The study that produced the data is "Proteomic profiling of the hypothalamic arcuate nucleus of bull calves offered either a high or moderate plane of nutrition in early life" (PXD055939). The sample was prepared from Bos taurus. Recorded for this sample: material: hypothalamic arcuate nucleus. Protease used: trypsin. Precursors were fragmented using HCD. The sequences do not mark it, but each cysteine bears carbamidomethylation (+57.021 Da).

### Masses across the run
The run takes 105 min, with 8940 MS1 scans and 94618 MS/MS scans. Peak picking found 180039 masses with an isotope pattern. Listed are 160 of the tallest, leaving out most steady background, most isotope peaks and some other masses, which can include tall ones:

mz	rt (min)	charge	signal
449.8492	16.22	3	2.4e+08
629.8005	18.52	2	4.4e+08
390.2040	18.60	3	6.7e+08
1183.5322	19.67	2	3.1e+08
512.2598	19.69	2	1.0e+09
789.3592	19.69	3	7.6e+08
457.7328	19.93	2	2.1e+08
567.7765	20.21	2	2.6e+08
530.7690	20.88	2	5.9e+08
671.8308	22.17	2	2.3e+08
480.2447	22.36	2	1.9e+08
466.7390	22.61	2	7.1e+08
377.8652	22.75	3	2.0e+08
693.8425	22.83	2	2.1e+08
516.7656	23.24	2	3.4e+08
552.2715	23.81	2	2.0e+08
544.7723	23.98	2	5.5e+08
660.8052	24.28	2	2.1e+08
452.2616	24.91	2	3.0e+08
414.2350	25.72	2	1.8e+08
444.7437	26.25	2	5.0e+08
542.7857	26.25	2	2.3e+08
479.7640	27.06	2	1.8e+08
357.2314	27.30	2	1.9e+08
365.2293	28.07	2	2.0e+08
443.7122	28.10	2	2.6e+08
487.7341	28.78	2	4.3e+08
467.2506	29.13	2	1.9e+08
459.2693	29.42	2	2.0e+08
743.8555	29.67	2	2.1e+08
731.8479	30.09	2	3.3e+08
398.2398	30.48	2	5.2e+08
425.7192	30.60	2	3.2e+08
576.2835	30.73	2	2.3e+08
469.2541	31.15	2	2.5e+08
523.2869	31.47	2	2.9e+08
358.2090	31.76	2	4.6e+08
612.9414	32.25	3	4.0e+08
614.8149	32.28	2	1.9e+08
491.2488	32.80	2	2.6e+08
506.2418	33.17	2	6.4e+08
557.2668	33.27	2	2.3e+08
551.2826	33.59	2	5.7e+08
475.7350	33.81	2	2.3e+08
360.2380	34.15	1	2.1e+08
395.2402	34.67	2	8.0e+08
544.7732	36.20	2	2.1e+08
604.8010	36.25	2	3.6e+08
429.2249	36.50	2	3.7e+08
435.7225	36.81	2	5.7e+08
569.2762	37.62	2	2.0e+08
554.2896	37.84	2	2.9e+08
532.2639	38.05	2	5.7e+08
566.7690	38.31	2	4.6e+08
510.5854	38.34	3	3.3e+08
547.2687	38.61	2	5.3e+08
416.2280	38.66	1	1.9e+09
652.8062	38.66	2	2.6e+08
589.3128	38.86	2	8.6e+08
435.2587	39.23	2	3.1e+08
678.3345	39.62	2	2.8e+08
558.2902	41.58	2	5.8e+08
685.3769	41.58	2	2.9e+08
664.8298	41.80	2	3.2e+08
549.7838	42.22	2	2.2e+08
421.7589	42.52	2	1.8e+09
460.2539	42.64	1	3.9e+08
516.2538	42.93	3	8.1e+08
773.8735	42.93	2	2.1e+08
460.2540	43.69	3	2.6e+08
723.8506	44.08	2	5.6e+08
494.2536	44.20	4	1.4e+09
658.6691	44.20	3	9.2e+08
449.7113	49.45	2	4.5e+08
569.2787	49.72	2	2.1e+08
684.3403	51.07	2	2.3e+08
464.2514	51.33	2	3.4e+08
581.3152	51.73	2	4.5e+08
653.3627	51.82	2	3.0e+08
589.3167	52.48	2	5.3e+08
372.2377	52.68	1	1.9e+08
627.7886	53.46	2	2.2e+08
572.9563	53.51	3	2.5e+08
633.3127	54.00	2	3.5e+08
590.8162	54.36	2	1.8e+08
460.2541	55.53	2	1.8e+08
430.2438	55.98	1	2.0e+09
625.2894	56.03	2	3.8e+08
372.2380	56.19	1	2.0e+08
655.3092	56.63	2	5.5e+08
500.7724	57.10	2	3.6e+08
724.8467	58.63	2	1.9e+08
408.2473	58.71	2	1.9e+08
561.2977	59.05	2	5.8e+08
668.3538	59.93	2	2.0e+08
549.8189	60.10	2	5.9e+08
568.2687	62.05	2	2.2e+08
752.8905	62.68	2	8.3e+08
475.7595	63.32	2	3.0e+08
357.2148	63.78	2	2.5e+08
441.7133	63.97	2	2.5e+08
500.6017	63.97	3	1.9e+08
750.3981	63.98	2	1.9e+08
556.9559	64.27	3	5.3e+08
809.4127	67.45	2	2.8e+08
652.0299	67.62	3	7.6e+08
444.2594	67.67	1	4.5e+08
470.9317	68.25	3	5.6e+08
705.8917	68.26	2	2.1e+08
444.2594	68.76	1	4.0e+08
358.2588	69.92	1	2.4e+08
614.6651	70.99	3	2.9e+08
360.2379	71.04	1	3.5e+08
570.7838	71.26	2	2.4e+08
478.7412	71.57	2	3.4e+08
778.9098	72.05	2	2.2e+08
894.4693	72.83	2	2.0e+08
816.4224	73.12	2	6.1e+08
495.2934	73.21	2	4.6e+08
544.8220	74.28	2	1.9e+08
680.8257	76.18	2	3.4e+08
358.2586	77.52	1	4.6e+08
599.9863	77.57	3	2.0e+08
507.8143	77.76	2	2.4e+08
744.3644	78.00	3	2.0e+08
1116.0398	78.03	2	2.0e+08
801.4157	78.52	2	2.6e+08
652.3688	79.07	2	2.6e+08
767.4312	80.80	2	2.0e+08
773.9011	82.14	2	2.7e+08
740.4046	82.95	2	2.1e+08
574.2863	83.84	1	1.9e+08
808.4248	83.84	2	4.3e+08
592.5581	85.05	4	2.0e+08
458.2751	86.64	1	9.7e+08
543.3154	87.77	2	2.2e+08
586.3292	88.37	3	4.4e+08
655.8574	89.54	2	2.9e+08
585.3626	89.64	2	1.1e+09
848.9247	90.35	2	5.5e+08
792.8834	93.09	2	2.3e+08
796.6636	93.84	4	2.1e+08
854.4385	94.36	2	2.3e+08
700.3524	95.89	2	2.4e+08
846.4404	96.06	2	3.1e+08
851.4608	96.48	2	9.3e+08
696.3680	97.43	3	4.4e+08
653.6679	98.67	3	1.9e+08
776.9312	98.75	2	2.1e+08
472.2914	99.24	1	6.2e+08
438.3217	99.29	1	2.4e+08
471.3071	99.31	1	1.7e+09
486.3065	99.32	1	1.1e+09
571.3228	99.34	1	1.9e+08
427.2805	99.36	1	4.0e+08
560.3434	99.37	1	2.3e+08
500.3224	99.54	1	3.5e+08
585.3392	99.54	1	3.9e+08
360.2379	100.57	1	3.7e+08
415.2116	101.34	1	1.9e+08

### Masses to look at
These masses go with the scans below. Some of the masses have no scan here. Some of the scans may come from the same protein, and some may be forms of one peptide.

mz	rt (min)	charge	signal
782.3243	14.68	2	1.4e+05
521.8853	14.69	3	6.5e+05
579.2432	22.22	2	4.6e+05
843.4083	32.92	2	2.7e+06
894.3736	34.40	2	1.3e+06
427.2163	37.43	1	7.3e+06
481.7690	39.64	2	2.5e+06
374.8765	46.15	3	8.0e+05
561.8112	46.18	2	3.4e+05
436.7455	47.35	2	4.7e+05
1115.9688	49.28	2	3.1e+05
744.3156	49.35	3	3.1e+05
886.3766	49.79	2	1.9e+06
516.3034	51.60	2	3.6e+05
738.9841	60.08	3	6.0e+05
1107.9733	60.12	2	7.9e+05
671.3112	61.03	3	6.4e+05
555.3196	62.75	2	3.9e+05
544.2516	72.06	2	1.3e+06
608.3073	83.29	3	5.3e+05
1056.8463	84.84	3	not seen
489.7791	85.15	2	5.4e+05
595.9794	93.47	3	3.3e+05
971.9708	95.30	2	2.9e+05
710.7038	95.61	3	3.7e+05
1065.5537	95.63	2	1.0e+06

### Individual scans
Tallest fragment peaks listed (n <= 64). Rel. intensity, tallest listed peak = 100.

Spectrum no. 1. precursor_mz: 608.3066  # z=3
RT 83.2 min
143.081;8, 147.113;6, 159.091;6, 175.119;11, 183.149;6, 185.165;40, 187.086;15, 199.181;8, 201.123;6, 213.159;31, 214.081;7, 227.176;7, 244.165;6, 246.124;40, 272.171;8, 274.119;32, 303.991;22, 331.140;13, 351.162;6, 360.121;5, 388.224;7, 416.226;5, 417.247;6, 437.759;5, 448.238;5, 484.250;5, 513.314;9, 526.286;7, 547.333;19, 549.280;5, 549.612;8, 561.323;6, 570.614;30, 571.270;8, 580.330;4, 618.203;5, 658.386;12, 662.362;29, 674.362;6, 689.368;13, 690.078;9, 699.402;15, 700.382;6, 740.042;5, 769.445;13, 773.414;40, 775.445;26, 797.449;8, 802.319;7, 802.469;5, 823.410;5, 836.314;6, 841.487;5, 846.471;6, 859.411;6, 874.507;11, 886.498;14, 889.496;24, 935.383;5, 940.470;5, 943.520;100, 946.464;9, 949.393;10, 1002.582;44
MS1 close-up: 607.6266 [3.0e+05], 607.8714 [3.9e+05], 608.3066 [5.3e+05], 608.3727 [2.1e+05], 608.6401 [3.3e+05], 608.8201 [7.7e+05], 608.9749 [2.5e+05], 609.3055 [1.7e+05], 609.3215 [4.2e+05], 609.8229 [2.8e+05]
Fragment assignments: 175.119 = y1 +R; 272.171 = y2 +P; 547.333 = y4 +FK; 662.362 = y5 +D; 775.445 = y6 +I; 388.224 = y6^2; 874.507 = y7 +V; 437.759 = y7^2; 570.614 = y14^3; 802.319 = b7; 949.393 = b8 +F; 183.149 = a2
Proposed peptide: LPM[+15.9949]DEEAFVIDFKPR (99%)
Likely co-fragmented peptide: VIISLQLTAEK (2+, m/z 607.87): 147.113 = y1; 213.159 = b2; 448.238 = y4; 561.323 = y5; 802.469 = y7; 889.496 = y8; 1002.582 = y9

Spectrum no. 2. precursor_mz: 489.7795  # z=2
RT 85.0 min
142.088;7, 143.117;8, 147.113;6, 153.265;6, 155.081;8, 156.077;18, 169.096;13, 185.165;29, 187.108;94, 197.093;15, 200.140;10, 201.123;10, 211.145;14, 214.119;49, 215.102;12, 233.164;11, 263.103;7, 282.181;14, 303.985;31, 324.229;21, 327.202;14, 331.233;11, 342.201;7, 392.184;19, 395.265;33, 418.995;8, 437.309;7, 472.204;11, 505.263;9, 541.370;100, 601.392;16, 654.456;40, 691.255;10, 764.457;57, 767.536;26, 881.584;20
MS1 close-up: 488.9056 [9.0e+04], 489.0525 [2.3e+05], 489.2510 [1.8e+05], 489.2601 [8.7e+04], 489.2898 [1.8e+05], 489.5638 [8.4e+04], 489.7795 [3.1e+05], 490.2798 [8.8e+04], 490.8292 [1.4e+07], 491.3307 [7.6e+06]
Fragment assignments: 147.113 = y1 +K; 601.392 = y5; 764.457 = y6 +Y; 215.102 = b2 +DV; 197.093 = b2-H2O; 187.108 = a2; 342.201 = LDL internal; 392.184 = YLD internal; 505.263 = YLDL internal
Proposed peptide: DVYLDLLK (90%)

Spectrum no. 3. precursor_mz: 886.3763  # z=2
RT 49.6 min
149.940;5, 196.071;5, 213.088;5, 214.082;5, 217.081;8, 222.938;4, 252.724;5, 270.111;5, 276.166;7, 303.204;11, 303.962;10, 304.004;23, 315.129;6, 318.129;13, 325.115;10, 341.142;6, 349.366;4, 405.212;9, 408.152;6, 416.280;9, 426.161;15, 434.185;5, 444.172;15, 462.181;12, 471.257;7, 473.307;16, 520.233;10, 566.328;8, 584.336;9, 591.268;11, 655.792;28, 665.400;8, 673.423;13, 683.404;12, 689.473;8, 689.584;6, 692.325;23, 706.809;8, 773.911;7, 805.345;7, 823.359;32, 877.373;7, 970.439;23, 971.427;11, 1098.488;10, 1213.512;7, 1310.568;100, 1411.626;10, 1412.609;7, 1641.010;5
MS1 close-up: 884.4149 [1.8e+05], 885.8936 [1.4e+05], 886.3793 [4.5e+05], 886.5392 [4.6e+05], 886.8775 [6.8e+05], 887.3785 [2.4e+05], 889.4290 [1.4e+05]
Fragment assignments: 276.166 = y2 +TR; 405.212 = y3 +E; 520.233 = y4 +D; 591.268 = y5 +A; 692.325 = y6 +T; 823.359 = y7 +M; 970.439 = y8 +F; 1098.488 = y9 +Q; 1213.512 = y10 +D; 1310.568 = y11 +P; 655.792 = y11^2; 1411.626 = y12 +T; 462.181 = b5; 805.345 = y7-H2O; 214.082 = b3-H2O; 444.172 = b5-H2O; 434.185 = a5; 877.373 = parent-H2O^2; 213.088 = PD internal; 217.081 = SE internal; 318.129 = SET internal
Proposed peptide: GSSETPDQFMTADETR (99%)

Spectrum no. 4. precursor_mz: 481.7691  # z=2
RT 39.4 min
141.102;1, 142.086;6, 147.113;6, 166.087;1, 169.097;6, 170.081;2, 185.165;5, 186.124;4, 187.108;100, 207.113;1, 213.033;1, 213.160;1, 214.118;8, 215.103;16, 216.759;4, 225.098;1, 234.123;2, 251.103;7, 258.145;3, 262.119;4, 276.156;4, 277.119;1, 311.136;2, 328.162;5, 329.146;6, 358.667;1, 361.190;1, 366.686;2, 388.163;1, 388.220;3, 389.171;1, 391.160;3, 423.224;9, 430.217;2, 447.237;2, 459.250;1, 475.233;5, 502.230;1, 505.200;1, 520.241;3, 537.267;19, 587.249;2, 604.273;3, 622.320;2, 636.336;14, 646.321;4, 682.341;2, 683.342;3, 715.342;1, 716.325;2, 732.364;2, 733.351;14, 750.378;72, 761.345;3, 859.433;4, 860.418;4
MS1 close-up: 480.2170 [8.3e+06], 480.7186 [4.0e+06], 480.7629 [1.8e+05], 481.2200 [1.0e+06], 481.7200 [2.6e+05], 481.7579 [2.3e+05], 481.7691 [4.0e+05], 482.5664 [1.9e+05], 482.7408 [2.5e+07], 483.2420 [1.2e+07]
Fragment assignments: 147.113 = y1 +K; 388.220 = y4 +PSG; 622.320 = y6 +FS; 750.378 = y7 +Q; 213.160 = b2 +LV; 186.124 = y2-H2O; 187.108 = y2-NH3; 732.364 = y7-H2O; 733.351 = y7-NH3; 366.686 = y7-H2O^2; 185.165 = a2; 329.146 = SPSG internal
Proposed peptide: LVQFSPSGK (95%)

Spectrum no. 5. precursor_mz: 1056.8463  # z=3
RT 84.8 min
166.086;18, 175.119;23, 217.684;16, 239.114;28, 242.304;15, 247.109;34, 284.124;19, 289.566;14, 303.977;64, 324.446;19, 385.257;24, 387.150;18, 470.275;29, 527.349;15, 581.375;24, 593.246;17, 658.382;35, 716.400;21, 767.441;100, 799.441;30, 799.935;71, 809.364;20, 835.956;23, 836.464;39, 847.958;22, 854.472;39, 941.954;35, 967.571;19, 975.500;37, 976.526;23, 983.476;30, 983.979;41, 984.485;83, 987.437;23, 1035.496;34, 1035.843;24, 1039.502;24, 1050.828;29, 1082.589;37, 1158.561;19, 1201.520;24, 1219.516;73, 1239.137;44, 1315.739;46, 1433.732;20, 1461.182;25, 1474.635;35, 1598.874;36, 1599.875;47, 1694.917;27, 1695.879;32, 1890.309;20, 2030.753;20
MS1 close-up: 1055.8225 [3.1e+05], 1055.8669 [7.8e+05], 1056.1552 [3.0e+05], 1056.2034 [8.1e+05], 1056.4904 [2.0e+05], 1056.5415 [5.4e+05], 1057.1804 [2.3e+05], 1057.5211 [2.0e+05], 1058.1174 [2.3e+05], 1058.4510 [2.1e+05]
Fragment assignments: 175.119 = y1 +R; 470.275 = y4 +PTP; 767.441 = y7 +PSL; 854.472 = y8 +S; 967.571 = y9 +L; 1082.589 = y10 +D; 799.441 = y15^2; 1694.917 = y16 +P; 847.958 = y16^2; 975.500 = y19^2 +PSA; 1219.516 = b11; 1474.635 = b14 +PSA; 987.437 = b19^2; 836.464 = y8-H2O; 1201.520 = b11-H2O; 1050.828 = parent-H2O^3; 387.150 = PSSD internal
Proposed peptide: SQREDANTTSEPSAPSSDLLDLSPSLPTPR (90%)

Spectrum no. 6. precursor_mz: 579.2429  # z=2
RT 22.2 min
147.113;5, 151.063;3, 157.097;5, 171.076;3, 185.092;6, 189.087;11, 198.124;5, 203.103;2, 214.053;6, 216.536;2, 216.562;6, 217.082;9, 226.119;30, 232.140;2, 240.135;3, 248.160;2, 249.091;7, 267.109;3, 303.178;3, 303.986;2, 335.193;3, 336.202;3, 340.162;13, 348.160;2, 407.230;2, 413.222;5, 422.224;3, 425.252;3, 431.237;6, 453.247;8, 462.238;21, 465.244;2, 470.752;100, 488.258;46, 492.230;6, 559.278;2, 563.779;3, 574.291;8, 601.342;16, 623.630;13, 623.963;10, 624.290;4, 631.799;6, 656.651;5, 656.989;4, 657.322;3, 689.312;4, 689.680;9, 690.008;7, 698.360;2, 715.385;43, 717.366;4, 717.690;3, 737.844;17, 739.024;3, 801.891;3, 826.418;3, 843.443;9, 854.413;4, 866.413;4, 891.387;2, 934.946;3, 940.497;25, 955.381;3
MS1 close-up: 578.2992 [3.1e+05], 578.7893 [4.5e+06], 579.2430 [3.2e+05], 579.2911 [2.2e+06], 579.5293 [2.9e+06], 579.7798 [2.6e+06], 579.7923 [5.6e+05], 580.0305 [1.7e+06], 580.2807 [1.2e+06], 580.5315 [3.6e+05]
Fragment assignments: 147.113 = y1 +K; 624.290 = y5; 955.381 = y8 +DTD; 203.103 = b2 +TT; 891.387 = y8-CH4SO; 185.092 = b2-H2O
Proposed peptide: TTDTDGSWM[+15.9949]K (90%)
Likely co-fragmented peptide: SEPQNLGGAAGR (2+, m/z 578.79): 217.082 = b2; 232.140 = y2; 303.178 = y3; 431.237 = y5; 488.258 = y6; 601.342 = y7; 715.385 = y8; 843.443 = y9; 940.497 = y10

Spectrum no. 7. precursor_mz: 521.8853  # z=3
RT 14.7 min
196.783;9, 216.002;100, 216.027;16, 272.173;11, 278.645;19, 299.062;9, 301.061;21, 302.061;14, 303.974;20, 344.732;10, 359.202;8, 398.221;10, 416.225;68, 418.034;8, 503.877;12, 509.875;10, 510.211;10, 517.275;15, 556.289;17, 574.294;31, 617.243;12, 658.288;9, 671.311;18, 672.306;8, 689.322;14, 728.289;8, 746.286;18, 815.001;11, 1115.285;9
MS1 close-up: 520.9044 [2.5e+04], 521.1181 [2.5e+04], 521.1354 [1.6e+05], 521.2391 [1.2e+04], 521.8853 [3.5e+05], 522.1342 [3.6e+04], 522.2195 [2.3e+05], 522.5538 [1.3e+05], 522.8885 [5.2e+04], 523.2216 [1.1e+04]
Fragment assignments: 272.173 = y2 +PR; 359.202 = y3 +S; 416.225 = y4 +G; 517.275 = y5 +T; 574.294 = y6 +G; 689.322 = y7 +D; 617.243 = b5; 746.286 = b6 +E; 556.289 = y6-H2O; 278.645 = y6-H2O^2; 671.311 = y7-H2O; 658.288 = y12-H2O^2
Proposed peptide: DDKEEEEDGTGSPR (99%)

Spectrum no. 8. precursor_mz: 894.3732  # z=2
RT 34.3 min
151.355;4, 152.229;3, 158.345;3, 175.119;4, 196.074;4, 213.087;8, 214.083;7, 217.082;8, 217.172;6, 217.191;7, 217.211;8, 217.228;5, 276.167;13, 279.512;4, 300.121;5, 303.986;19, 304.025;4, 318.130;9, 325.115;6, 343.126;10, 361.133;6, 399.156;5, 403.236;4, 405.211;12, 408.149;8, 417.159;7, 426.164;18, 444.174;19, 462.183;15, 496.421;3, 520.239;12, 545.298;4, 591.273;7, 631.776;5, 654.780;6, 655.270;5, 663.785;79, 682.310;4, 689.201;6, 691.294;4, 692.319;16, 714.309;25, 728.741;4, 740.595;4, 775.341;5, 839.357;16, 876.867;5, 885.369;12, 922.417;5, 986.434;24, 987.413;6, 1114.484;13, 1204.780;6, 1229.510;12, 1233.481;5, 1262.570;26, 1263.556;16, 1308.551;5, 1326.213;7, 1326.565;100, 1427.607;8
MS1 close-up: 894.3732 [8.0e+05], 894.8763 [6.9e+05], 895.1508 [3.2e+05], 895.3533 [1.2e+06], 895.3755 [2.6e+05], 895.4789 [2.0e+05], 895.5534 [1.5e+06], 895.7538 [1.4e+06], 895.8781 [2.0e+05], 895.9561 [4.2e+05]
Against scan 3, the neutral mass is about 15.99 Da heavier. Recurring here: scan 3's b5, y2, y3, y4, y5 and y6. Shifted by that mass: that scan's y7 to 839.357, y8 to 986.434, y9 to 1114.484, y10 to 1229.510, y11 to 1326.565.
Fragment assignments: 175.119 = y1 +R; 276.167 = y2 +T; 405.211 = y3 +E; 520.239 = y4 +D; 591.273 = y5 +A; 692.319 = y6 +T; 839.357 = y7 +M[+15.9949]; 986.434 = y8 +F; 1114.484 = y9 +Q; 1229.510 = y10 +D; 1326.565 = y11 +P; 663.785 = y11^2; 1427.607 = y12 +T; 714.309 = y12^2; 361.133 = b4; 462.183 = b5 +T; 1262.570 = y11-CH4SO; 1308.551 = y11-H2O; 654.780 = y11-H2O^2; 655.270 = y11-NH3^2; 682.310 = y12-CH4SO^2; 214.083 = b3-H2O; 343.126 = b4-H2O; 444.174 = b5-H2O; 885.369 = parent-H2O^2; 213.087 = PD internal; 217.082 = SE internal; 300.121 = SET-H2O internal; 318.130 = SET internal; 417.159 = TADE internal
Proposed peptide: GSSETPDQFM[+15.9949]TADETR (99%)

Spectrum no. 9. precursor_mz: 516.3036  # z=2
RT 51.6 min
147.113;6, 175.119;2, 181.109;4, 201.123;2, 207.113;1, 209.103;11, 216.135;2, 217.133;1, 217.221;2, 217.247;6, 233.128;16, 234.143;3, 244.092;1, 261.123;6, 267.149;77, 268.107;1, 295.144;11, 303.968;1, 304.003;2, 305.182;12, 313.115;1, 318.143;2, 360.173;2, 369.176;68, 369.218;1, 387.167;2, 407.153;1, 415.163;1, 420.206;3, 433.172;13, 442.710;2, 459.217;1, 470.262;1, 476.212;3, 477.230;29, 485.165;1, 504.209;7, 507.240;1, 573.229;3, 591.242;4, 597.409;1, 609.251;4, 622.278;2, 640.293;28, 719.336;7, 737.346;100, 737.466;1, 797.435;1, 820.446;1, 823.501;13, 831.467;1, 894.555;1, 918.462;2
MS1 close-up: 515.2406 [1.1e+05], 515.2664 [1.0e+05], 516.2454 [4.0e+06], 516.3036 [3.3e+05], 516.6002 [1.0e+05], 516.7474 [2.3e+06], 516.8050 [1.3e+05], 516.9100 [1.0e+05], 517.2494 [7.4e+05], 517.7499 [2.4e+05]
Fragment assignments: 175.119 = y1 +R; 597.409 = y5; 823.501 = y7 +PE; 209.103 = b2 +HA; 181.109 = a2
Proposed peptide: HAPELPVIR (90%)
Likely co-fragmented peptide: FFPYGDASK (2+, m/z 516.25): 147.113 = y1; 234.143 = y2; 295.144 = b2; 305.182 = y3; 420.206 = y4; 477.230 = y5; 640.293 = y6; 737.346 = y7

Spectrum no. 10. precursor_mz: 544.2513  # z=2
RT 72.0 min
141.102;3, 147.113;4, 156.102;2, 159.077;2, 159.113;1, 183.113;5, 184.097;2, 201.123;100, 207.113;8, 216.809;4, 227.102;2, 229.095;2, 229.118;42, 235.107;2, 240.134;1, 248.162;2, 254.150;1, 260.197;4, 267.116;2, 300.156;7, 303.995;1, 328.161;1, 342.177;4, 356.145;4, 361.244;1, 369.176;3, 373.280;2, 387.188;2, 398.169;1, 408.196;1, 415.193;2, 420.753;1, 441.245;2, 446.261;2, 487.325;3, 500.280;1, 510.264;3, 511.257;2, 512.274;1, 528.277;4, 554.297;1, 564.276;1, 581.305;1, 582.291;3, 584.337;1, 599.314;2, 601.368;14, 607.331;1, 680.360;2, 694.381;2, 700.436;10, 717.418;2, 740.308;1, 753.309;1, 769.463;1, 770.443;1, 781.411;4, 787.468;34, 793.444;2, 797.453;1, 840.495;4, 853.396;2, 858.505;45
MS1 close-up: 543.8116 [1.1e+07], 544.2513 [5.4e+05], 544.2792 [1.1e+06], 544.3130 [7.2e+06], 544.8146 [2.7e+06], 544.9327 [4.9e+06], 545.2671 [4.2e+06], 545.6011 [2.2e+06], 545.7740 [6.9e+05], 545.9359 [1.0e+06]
Fragment assignments: 147.113 = y1 +K; 510.264 = y4 +FES; 740.308 = y6 +DD; 853.396 = y7 +L; 235.107 = b2 +SF; 207.113 = a2
Proposed peptide: SFLDDFESK (90%)
Likely co-fragmented peptide: DLASVNNLLK (2+, m/z 543.81): 229.118 = b2; 260.197 = y2; 300.156 = b3; 373.280 = y3; 387.188 = b4; 487.325 = y4; 601.368 = y5; 700.436 = y6; 787.468 = y7; 858.505 = y8

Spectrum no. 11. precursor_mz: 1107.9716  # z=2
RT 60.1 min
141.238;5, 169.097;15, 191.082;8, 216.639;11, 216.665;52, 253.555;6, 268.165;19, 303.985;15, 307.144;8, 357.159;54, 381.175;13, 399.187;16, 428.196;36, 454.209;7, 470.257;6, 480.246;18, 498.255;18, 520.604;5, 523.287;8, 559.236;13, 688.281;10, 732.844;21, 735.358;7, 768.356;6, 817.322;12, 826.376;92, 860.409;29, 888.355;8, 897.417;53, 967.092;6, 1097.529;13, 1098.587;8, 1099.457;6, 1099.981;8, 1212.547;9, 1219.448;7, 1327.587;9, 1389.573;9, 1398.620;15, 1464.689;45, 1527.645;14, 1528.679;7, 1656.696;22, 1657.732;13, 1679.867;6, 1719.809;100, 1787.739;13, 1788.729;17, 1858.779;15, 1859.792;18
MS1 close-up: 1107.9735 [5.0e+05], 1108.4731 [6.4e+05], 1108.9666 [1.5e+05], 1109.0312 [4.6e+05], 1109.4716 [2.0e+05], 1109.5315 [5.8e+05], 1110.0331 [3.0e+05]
Fragment assignments: 307.144 = y2 +CK; 454.209 = y3 +F; 826.376 = y7; 897.417 = y8 +A; 1097.529 = y10 +TV; 1212.547 = y11 +D; 1327.587 = y12 +D; 1398.620 = y13 +A; 1527.645 = y14 +E; 1656.696 = y15 +E; 1787.739 = y16 +M; 1858.779 = y17 +A; 357.159 = b3 +CPV; 428.196 = b4 +A; 559.236 = b5 +M; 688.281 = b6 +E; 817.322 = b7 +E; 888.355 = b8 +A; 1219.448 = b11 +DDT; 1389.573 = b13 +VA; 1099.457 = parent-NH3^2; 169.097 = AP internal; 268.165 = PVA internal; 1788.729 = y16 iso1; 1859.792 = y17 iso1
Proposed peptide: CPVAMEEADDTVAPSSTFCK (99%)

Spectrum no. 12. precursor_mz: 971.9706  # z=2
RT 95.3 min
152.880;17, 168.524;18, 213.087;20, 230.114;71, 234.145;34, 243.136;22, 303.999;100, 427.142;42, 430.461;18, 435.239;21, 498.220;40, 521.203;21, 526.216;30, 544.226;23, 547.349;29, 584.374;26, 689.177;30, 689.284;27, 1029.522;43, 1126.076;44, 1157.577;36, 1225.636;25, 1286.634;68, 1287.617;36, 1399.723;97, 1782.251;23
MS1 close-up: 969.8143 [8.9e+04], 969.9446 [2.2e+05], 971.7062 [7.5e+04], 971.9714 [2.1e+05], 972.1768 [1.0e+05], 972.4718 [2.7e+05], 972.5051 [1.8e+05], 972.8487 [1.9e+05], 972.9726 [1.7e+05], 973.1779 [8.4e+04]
Fragment assignments: 234.145 = y2 +SK; 547.349 = y5 +SLL; 1029.522 = y9; 1157.577 = y10 +Q; 1286.634 = y11 +E; 1399.723 = y12 +L; 544.226 = b5; 427.142 = b4-H2O; 526.216 = b5-H2O; 243.136 = LE internal
Proposed peptide: EEEGVLEQGDFYSLLSK (90%)

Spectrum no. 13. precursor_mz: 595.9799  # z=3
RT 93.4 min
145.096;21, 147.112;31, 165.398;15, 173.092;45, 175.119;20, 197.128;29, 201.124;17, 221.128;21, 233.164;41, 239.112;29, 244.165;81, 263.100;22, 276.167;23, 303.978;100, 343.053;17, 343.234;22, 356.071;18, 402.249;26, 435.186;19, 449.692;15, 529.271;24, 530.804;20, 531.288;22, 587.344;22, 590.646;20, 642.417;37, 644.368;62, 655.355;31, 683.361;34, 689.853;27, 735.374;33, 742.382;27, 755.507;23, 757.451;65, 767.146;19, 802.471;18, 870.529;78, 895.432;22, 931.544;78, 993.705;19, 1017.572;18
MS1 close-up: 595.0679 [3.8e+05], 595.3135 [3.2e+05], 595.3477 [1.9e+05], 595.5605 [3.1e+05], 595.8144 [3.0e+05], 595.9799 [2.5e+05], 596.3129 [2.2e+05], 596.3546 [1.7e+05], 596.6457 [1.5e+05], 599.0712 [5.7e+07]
Fragment assignments: nothing assigned
Proposed peptide: no reliable match

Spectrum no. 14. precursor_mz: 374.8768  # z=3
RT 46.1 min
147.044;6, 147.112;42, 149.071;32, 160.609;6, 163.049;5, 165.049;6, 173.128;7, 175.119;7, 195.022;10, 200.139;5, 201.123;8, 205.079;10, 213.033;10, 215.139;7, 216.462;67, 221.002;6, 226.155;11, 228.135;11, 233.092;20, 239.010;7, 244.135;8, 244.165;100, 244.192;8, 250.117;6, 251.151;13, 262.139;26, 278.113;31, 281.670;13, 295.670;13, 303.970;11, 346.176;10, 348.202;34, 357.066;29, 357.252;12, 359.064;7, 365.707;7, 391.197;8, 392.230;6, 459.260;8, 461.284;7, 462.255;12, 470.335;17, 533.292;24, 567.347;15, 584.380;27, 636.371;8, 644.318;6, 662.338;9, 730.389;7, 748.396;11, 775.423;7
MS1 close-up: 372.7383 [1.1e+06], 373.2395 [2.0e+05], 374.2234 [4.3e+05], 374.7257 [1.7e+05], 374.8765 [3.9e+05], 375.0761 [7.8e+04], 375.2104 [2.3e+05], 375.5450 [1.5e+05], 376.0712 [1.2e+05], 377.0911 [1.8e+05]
Fragment assignments: 147.112 = y1 +K; 262.139 = y2 +D; 462.255 = y4 +SL; 533.292 = y5 +A; 662.338 = y6 +E; 775.423 = y7 +L; 348.202 = b3 +PLH; 461.284 = b4 +L; 295.670 = b5^2 +E; 748.396 = b7 +AS; 644.318 = y6-H2O; 730.389 = b7-H2O
Proposed peptide: PLHLEASLDK (99%)

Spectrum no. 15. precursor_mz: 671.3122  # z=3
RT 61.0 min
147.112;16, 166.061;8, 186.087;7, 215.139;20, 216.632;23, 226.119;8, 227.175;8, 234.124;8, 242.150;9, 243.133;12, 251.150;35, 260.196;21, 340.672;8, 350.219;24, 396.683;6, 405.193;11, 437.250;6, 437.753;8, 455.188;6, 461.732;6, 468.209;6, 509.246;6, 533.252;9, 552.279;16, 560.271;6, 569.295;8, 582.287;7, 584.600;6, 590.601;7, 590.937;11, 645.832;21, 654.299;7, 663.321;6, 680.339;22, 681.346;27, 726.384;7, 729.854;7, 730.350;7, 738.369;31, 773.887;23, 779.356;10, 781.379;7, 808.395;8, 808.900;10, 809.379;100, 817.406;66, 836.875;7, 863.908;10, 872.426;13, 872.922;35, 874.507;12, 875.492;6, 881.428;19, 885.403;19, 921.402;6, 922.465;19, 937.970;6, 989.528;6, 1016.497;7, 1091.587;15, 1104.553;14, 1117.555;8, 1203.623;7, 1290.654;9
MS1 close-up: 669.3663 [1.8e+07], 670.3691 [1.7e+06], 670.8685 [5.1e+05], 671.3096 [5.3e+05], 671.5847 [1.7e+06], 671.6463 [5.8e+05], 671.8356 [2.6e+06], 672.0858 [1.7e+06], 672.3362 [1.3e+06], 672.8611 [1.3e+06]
Fragment assignments: 533.252 = y4; 921.402 = y7 +SWD; 779.356 = y13^2; 836.875 = y14^2 +D; 885.403 = y15^2 +P; 590.601 = y15^3; 243.133 = b2 +IE; 215.139 = a2; 590.937 = y15^3 iso1
Proposed peptide: IEPDTLGVEHSWDTPCR (90%)

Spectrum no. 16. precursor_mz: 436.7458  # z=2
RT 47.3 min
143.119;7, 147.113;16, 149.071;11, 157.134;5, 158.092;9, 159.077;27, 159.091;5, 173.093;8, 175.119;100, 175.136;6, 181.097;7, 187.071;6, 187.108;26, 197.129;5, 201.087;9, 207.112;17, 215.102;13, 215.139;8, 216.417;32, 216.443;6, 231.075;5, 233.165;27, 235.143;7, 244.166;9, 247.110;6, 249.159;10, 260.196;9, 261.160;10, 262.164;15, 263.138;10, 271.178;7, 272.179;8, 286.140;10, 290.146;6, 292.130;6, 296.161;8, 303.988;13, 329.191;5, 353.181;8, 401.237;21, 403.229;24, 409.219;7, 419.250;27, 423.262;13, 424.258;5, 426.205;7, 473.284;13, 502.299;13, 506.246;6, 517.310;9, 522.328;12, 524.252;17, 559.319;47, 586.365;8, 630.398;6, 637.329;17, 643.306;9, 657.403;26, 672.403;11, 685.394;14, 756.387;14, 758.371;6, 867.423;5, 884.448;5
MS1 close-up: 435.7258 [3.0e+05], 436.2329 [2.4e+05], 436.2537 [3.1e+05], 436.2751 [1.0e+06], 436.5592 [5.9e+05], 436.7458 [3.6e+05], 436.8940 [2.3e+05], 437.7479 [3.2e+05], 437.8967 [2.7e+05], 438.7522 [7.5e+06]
Fragment assignments: 175.119 = y1 +R; 290.146 = y2 +D; 403.229 = y3 +L; 502.299 = y4 +V; 559.319 = y5 +G; 672.403 = y6 +L; 201.087 = b2 +EA; 158.092 = y1-NH3; 296.161 = b3-H2O; 353.181 = b4-H2O; 173.093 = a2
Proposed peptide: EALGVLDR (99%)

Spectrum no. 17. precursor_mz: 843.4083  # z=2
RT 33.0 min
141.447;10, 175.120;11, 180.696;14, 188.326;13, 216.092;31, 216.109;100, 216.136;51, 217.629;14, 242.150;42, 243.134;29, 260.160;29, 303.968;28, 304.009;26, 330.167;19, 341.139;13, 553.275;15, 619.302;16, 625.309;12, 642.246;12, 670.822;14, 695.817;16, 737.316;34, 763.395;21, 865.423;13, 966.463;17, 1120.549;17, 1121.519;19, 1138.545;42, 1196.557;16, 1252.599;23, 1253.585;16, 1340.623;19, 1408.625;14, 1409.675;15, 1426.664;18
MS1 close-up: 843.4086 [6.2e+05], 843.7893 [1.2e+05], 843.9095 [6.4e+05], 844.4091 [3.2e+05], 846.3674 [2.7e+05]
Fragment assignments: 260.160 = y2 +QL; 619.302 = y7; 553.275 = b5; 865.423 = b9; 966.463 = b10 +T; 1138.545 = b12 +TA; 1252.599 = b14 +GG; 1426.664 = b16 +SS; 242.150 = y2-H2O; 243.134 = y2-NH3; 330.167 = y3-NH3; 1120.549 = b12-H2O; 1121.519 = b12-NH3; 1408.625 = b16-H2O
Proposed peptide: SLSHQGPTGTTAGGSSQL (90%)

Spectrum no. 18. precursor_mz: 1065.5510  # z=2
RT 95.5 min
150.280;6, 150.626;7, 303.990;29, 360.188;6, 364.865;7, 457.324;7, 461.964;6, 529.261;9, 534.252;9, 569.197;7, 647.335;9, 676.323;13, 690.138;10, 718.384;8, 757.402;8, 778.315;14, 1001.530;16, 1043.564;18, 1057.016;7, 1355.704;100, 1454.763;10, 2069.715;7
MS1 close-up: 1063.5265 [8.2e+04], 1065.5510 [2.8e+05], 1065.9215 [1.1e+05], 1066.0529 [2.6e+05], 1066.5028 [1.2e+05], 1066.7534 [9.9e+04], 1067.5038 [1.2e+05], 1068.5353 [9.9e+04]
Fragment assignments: 718.384 = y6; 1043.564 = y9 +PDL; 1355.704 = y12 +PSQ; 1454.763 = y13 +V; 529.261 = b5; 676.323 = b6 +F; 757.402 = b7-H2O
Proposed peptide: AIQTDFVPSQPDLDTILEK (90%)

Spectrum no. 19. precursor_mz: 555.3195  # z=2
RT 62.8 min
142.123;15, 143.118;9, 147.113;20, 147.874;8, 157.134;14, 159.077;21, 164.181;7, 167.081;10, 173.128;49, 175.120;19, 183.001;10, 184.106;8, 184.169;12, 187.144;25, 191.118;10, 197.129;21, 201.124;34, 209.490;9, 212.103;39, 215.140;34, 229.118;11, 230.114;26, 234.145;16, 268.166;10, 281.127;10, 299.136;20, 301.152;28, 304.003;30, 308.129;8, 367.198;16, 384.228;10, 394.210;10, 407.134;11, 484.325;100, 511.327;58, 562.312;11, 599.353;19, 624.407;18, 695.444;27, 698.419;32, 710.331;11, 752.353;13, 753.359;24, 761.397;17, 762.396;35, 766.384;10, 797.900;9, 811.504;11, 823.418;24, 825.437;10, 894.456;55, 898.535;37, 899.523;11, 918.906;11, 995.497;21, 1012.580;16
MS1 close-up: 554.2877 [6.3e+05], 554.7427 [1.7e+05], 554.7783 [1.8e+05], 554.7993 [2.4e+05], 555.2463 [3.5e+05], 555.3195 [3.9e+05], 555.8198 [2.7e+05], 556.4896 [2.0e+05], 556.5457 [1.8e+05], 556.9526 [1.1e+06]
Fragment assignments: 175.120 = y1 +R; 484.325 = y4 +PLV; 599.353 = y5 +D; 698.419 = y6 +V; 811.504 = y7 +I; 898.535 = y8 +S; 1012.580 = y9 +N; 212.103 = b2 +PN; 299.136 = b3 +S; 281.127 = b3-H2O; 394.210 = b4-H2O; 184.106 = a2
Proposed peptide: PNSIVDPLVR (99%)

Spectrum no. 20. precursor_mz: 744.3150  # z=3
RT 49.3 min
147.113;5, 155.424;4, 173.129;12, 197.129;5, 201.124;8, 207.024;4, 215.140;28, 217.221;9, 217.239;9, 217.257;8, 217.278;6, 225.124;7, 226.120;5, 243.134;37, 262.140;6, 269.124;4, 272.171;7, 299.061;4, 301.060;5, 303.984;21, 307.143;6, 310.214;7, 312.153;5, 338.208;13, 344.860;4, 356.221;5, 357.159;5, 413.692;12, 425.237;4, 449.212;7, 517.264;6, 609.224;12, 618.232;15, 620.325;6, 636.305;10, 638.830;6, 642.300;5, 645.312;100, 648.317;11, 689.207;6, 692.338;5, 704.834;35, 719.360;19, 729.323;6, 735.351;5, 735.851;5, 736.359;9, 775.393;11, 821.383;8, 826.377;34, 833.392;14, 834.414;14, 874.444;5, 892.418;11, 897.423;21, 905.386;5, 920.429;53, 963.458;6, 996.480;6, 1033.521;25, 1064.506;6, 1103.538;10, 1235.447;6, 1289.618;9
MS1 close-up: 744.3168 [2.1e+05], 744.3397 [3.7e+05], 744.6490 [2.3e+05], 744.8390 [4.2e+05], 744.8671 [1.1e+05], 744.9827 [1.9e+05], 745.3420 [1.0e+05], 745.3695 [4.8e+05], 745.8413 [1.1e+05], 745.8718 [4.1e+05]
Relative to scan 11, this peptide measures about 15.99 Da heavier. The peaks in common include scan 11's b3, y2, y7 and y8. Shifted by that mass: scan 11's b11 to 1235.447.
Fragment assignments: 147.113 = y1 +K; 307.143 = y2 +C; 729.323 = y6; 826.377 = y7 +P; 413.692 = y7^2; 897.423 = y8 +A; 449.212 = y8^2; 996.480 = y9 +V; 357.159 = b3 +CPV; 1235.447 = b11
Proposed peptide: CPVAM[+15.9949]EEADDTVAPSSTFCK (90%)

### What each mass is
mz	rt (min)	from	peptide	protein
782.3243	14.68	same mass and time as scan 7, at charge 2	DDKEEEEDGTGSPR	ARRB1
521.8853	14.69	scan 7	DDKEEEEDGTGSPR	ARRB1
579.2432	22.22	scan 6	TTDTDGSWM[+15.9949]K	OLFML1
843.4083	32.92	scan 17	SLSHQGPTGTTAGGSSQL	SNPH
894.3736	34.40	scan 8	GSSETPDQFM[+15.9949]TADETR	CD44
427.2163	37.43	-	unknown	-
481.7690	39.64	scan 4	LVQFSPSGK	PAM
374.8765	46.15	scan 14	PLHLEASLDK	ARRB1
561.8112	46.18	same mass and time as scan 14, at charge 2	PLHLEASLDK	ARRB1
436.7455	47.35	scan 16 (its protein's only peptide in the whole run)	EALGVLDR	MRPS27 (rests on one peptide)
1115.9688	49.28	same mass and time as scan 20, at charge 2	CPVAM[+15.9949]EEADDTVAPSSTFCK	ARRB1
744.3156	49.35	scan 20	CPVAM[+15.9949]EEADDTVAPSSTFCK	ARRB1
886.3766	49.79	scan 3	GSSETPDQFMTADETR	CD44
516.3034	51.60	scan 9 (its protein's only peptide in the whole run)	HAPELPVIR	LDAH (rests on one peptide)
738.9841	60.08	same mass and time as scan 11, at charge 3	CPVAMEEADDTVAPSSTFCK	ARRB1
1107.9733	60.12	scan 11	CPVAMEEADDTVAPSSTFCK	ARRB1
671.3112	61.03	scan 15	IEPDTLGVEHSWDTPCR	OLFML1
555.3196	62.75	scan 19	PNSIVDPLVR	PLCD3
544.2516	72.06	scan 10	SFLDDFESK	WIPF2
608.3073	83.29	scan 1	LPM[+15.9949]DEEAFVIDFKPR	PAM
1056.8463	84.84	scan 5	SQREDANTTSEPSAPSSDLLDLSPSLPTPR	TOM1L1
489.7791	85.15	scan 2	DVYLDLLK	TOM1L1
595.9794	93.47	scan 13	unknown	-
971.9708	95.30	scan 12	EEEGVLEQGDFYSLLSK	PAM
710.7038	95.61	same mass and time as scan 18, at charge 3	AIQTDFVPSQPDLDTILEK	SNPH
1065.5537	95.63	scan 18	AIQTDFVPSQPDLDTILEK	SNPH

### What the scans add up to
- Scans 1, 4 and 12: 3 peptides of Peptidyl-glycine alpha-amidating monooxygenase (PAM, P10731). These scans cover residues 81-95, 380-396 and 656-664 of its 972 residues.
- Scans 2 and 5: 2 peptides of Target of myb1 like 1 membrane trafficking protein (TOM1L1, F1MY58). These scans cover residues 281-288 and 435-464 of its 613 residues.
- Scans 6 and 15: 2 peptides of Olfactomedin like 1 (OLFML1, F1N583). These scans cover residues 157-166 and 297-313 of its 402 residues.
- Scans 7, 11, 14 and 20: 3 peptides of Beta-arrestin-1 (ARRB1, P17870). These scans cover residues 196-205, 251-270 and 401-414 of its 418 residues.
- Scans 17 and 18: 2 peptides of Syntaphilin (SNPH, A0A3Q1MH92). These scans cover residues 347-365 and 513-530 of its 530 residues.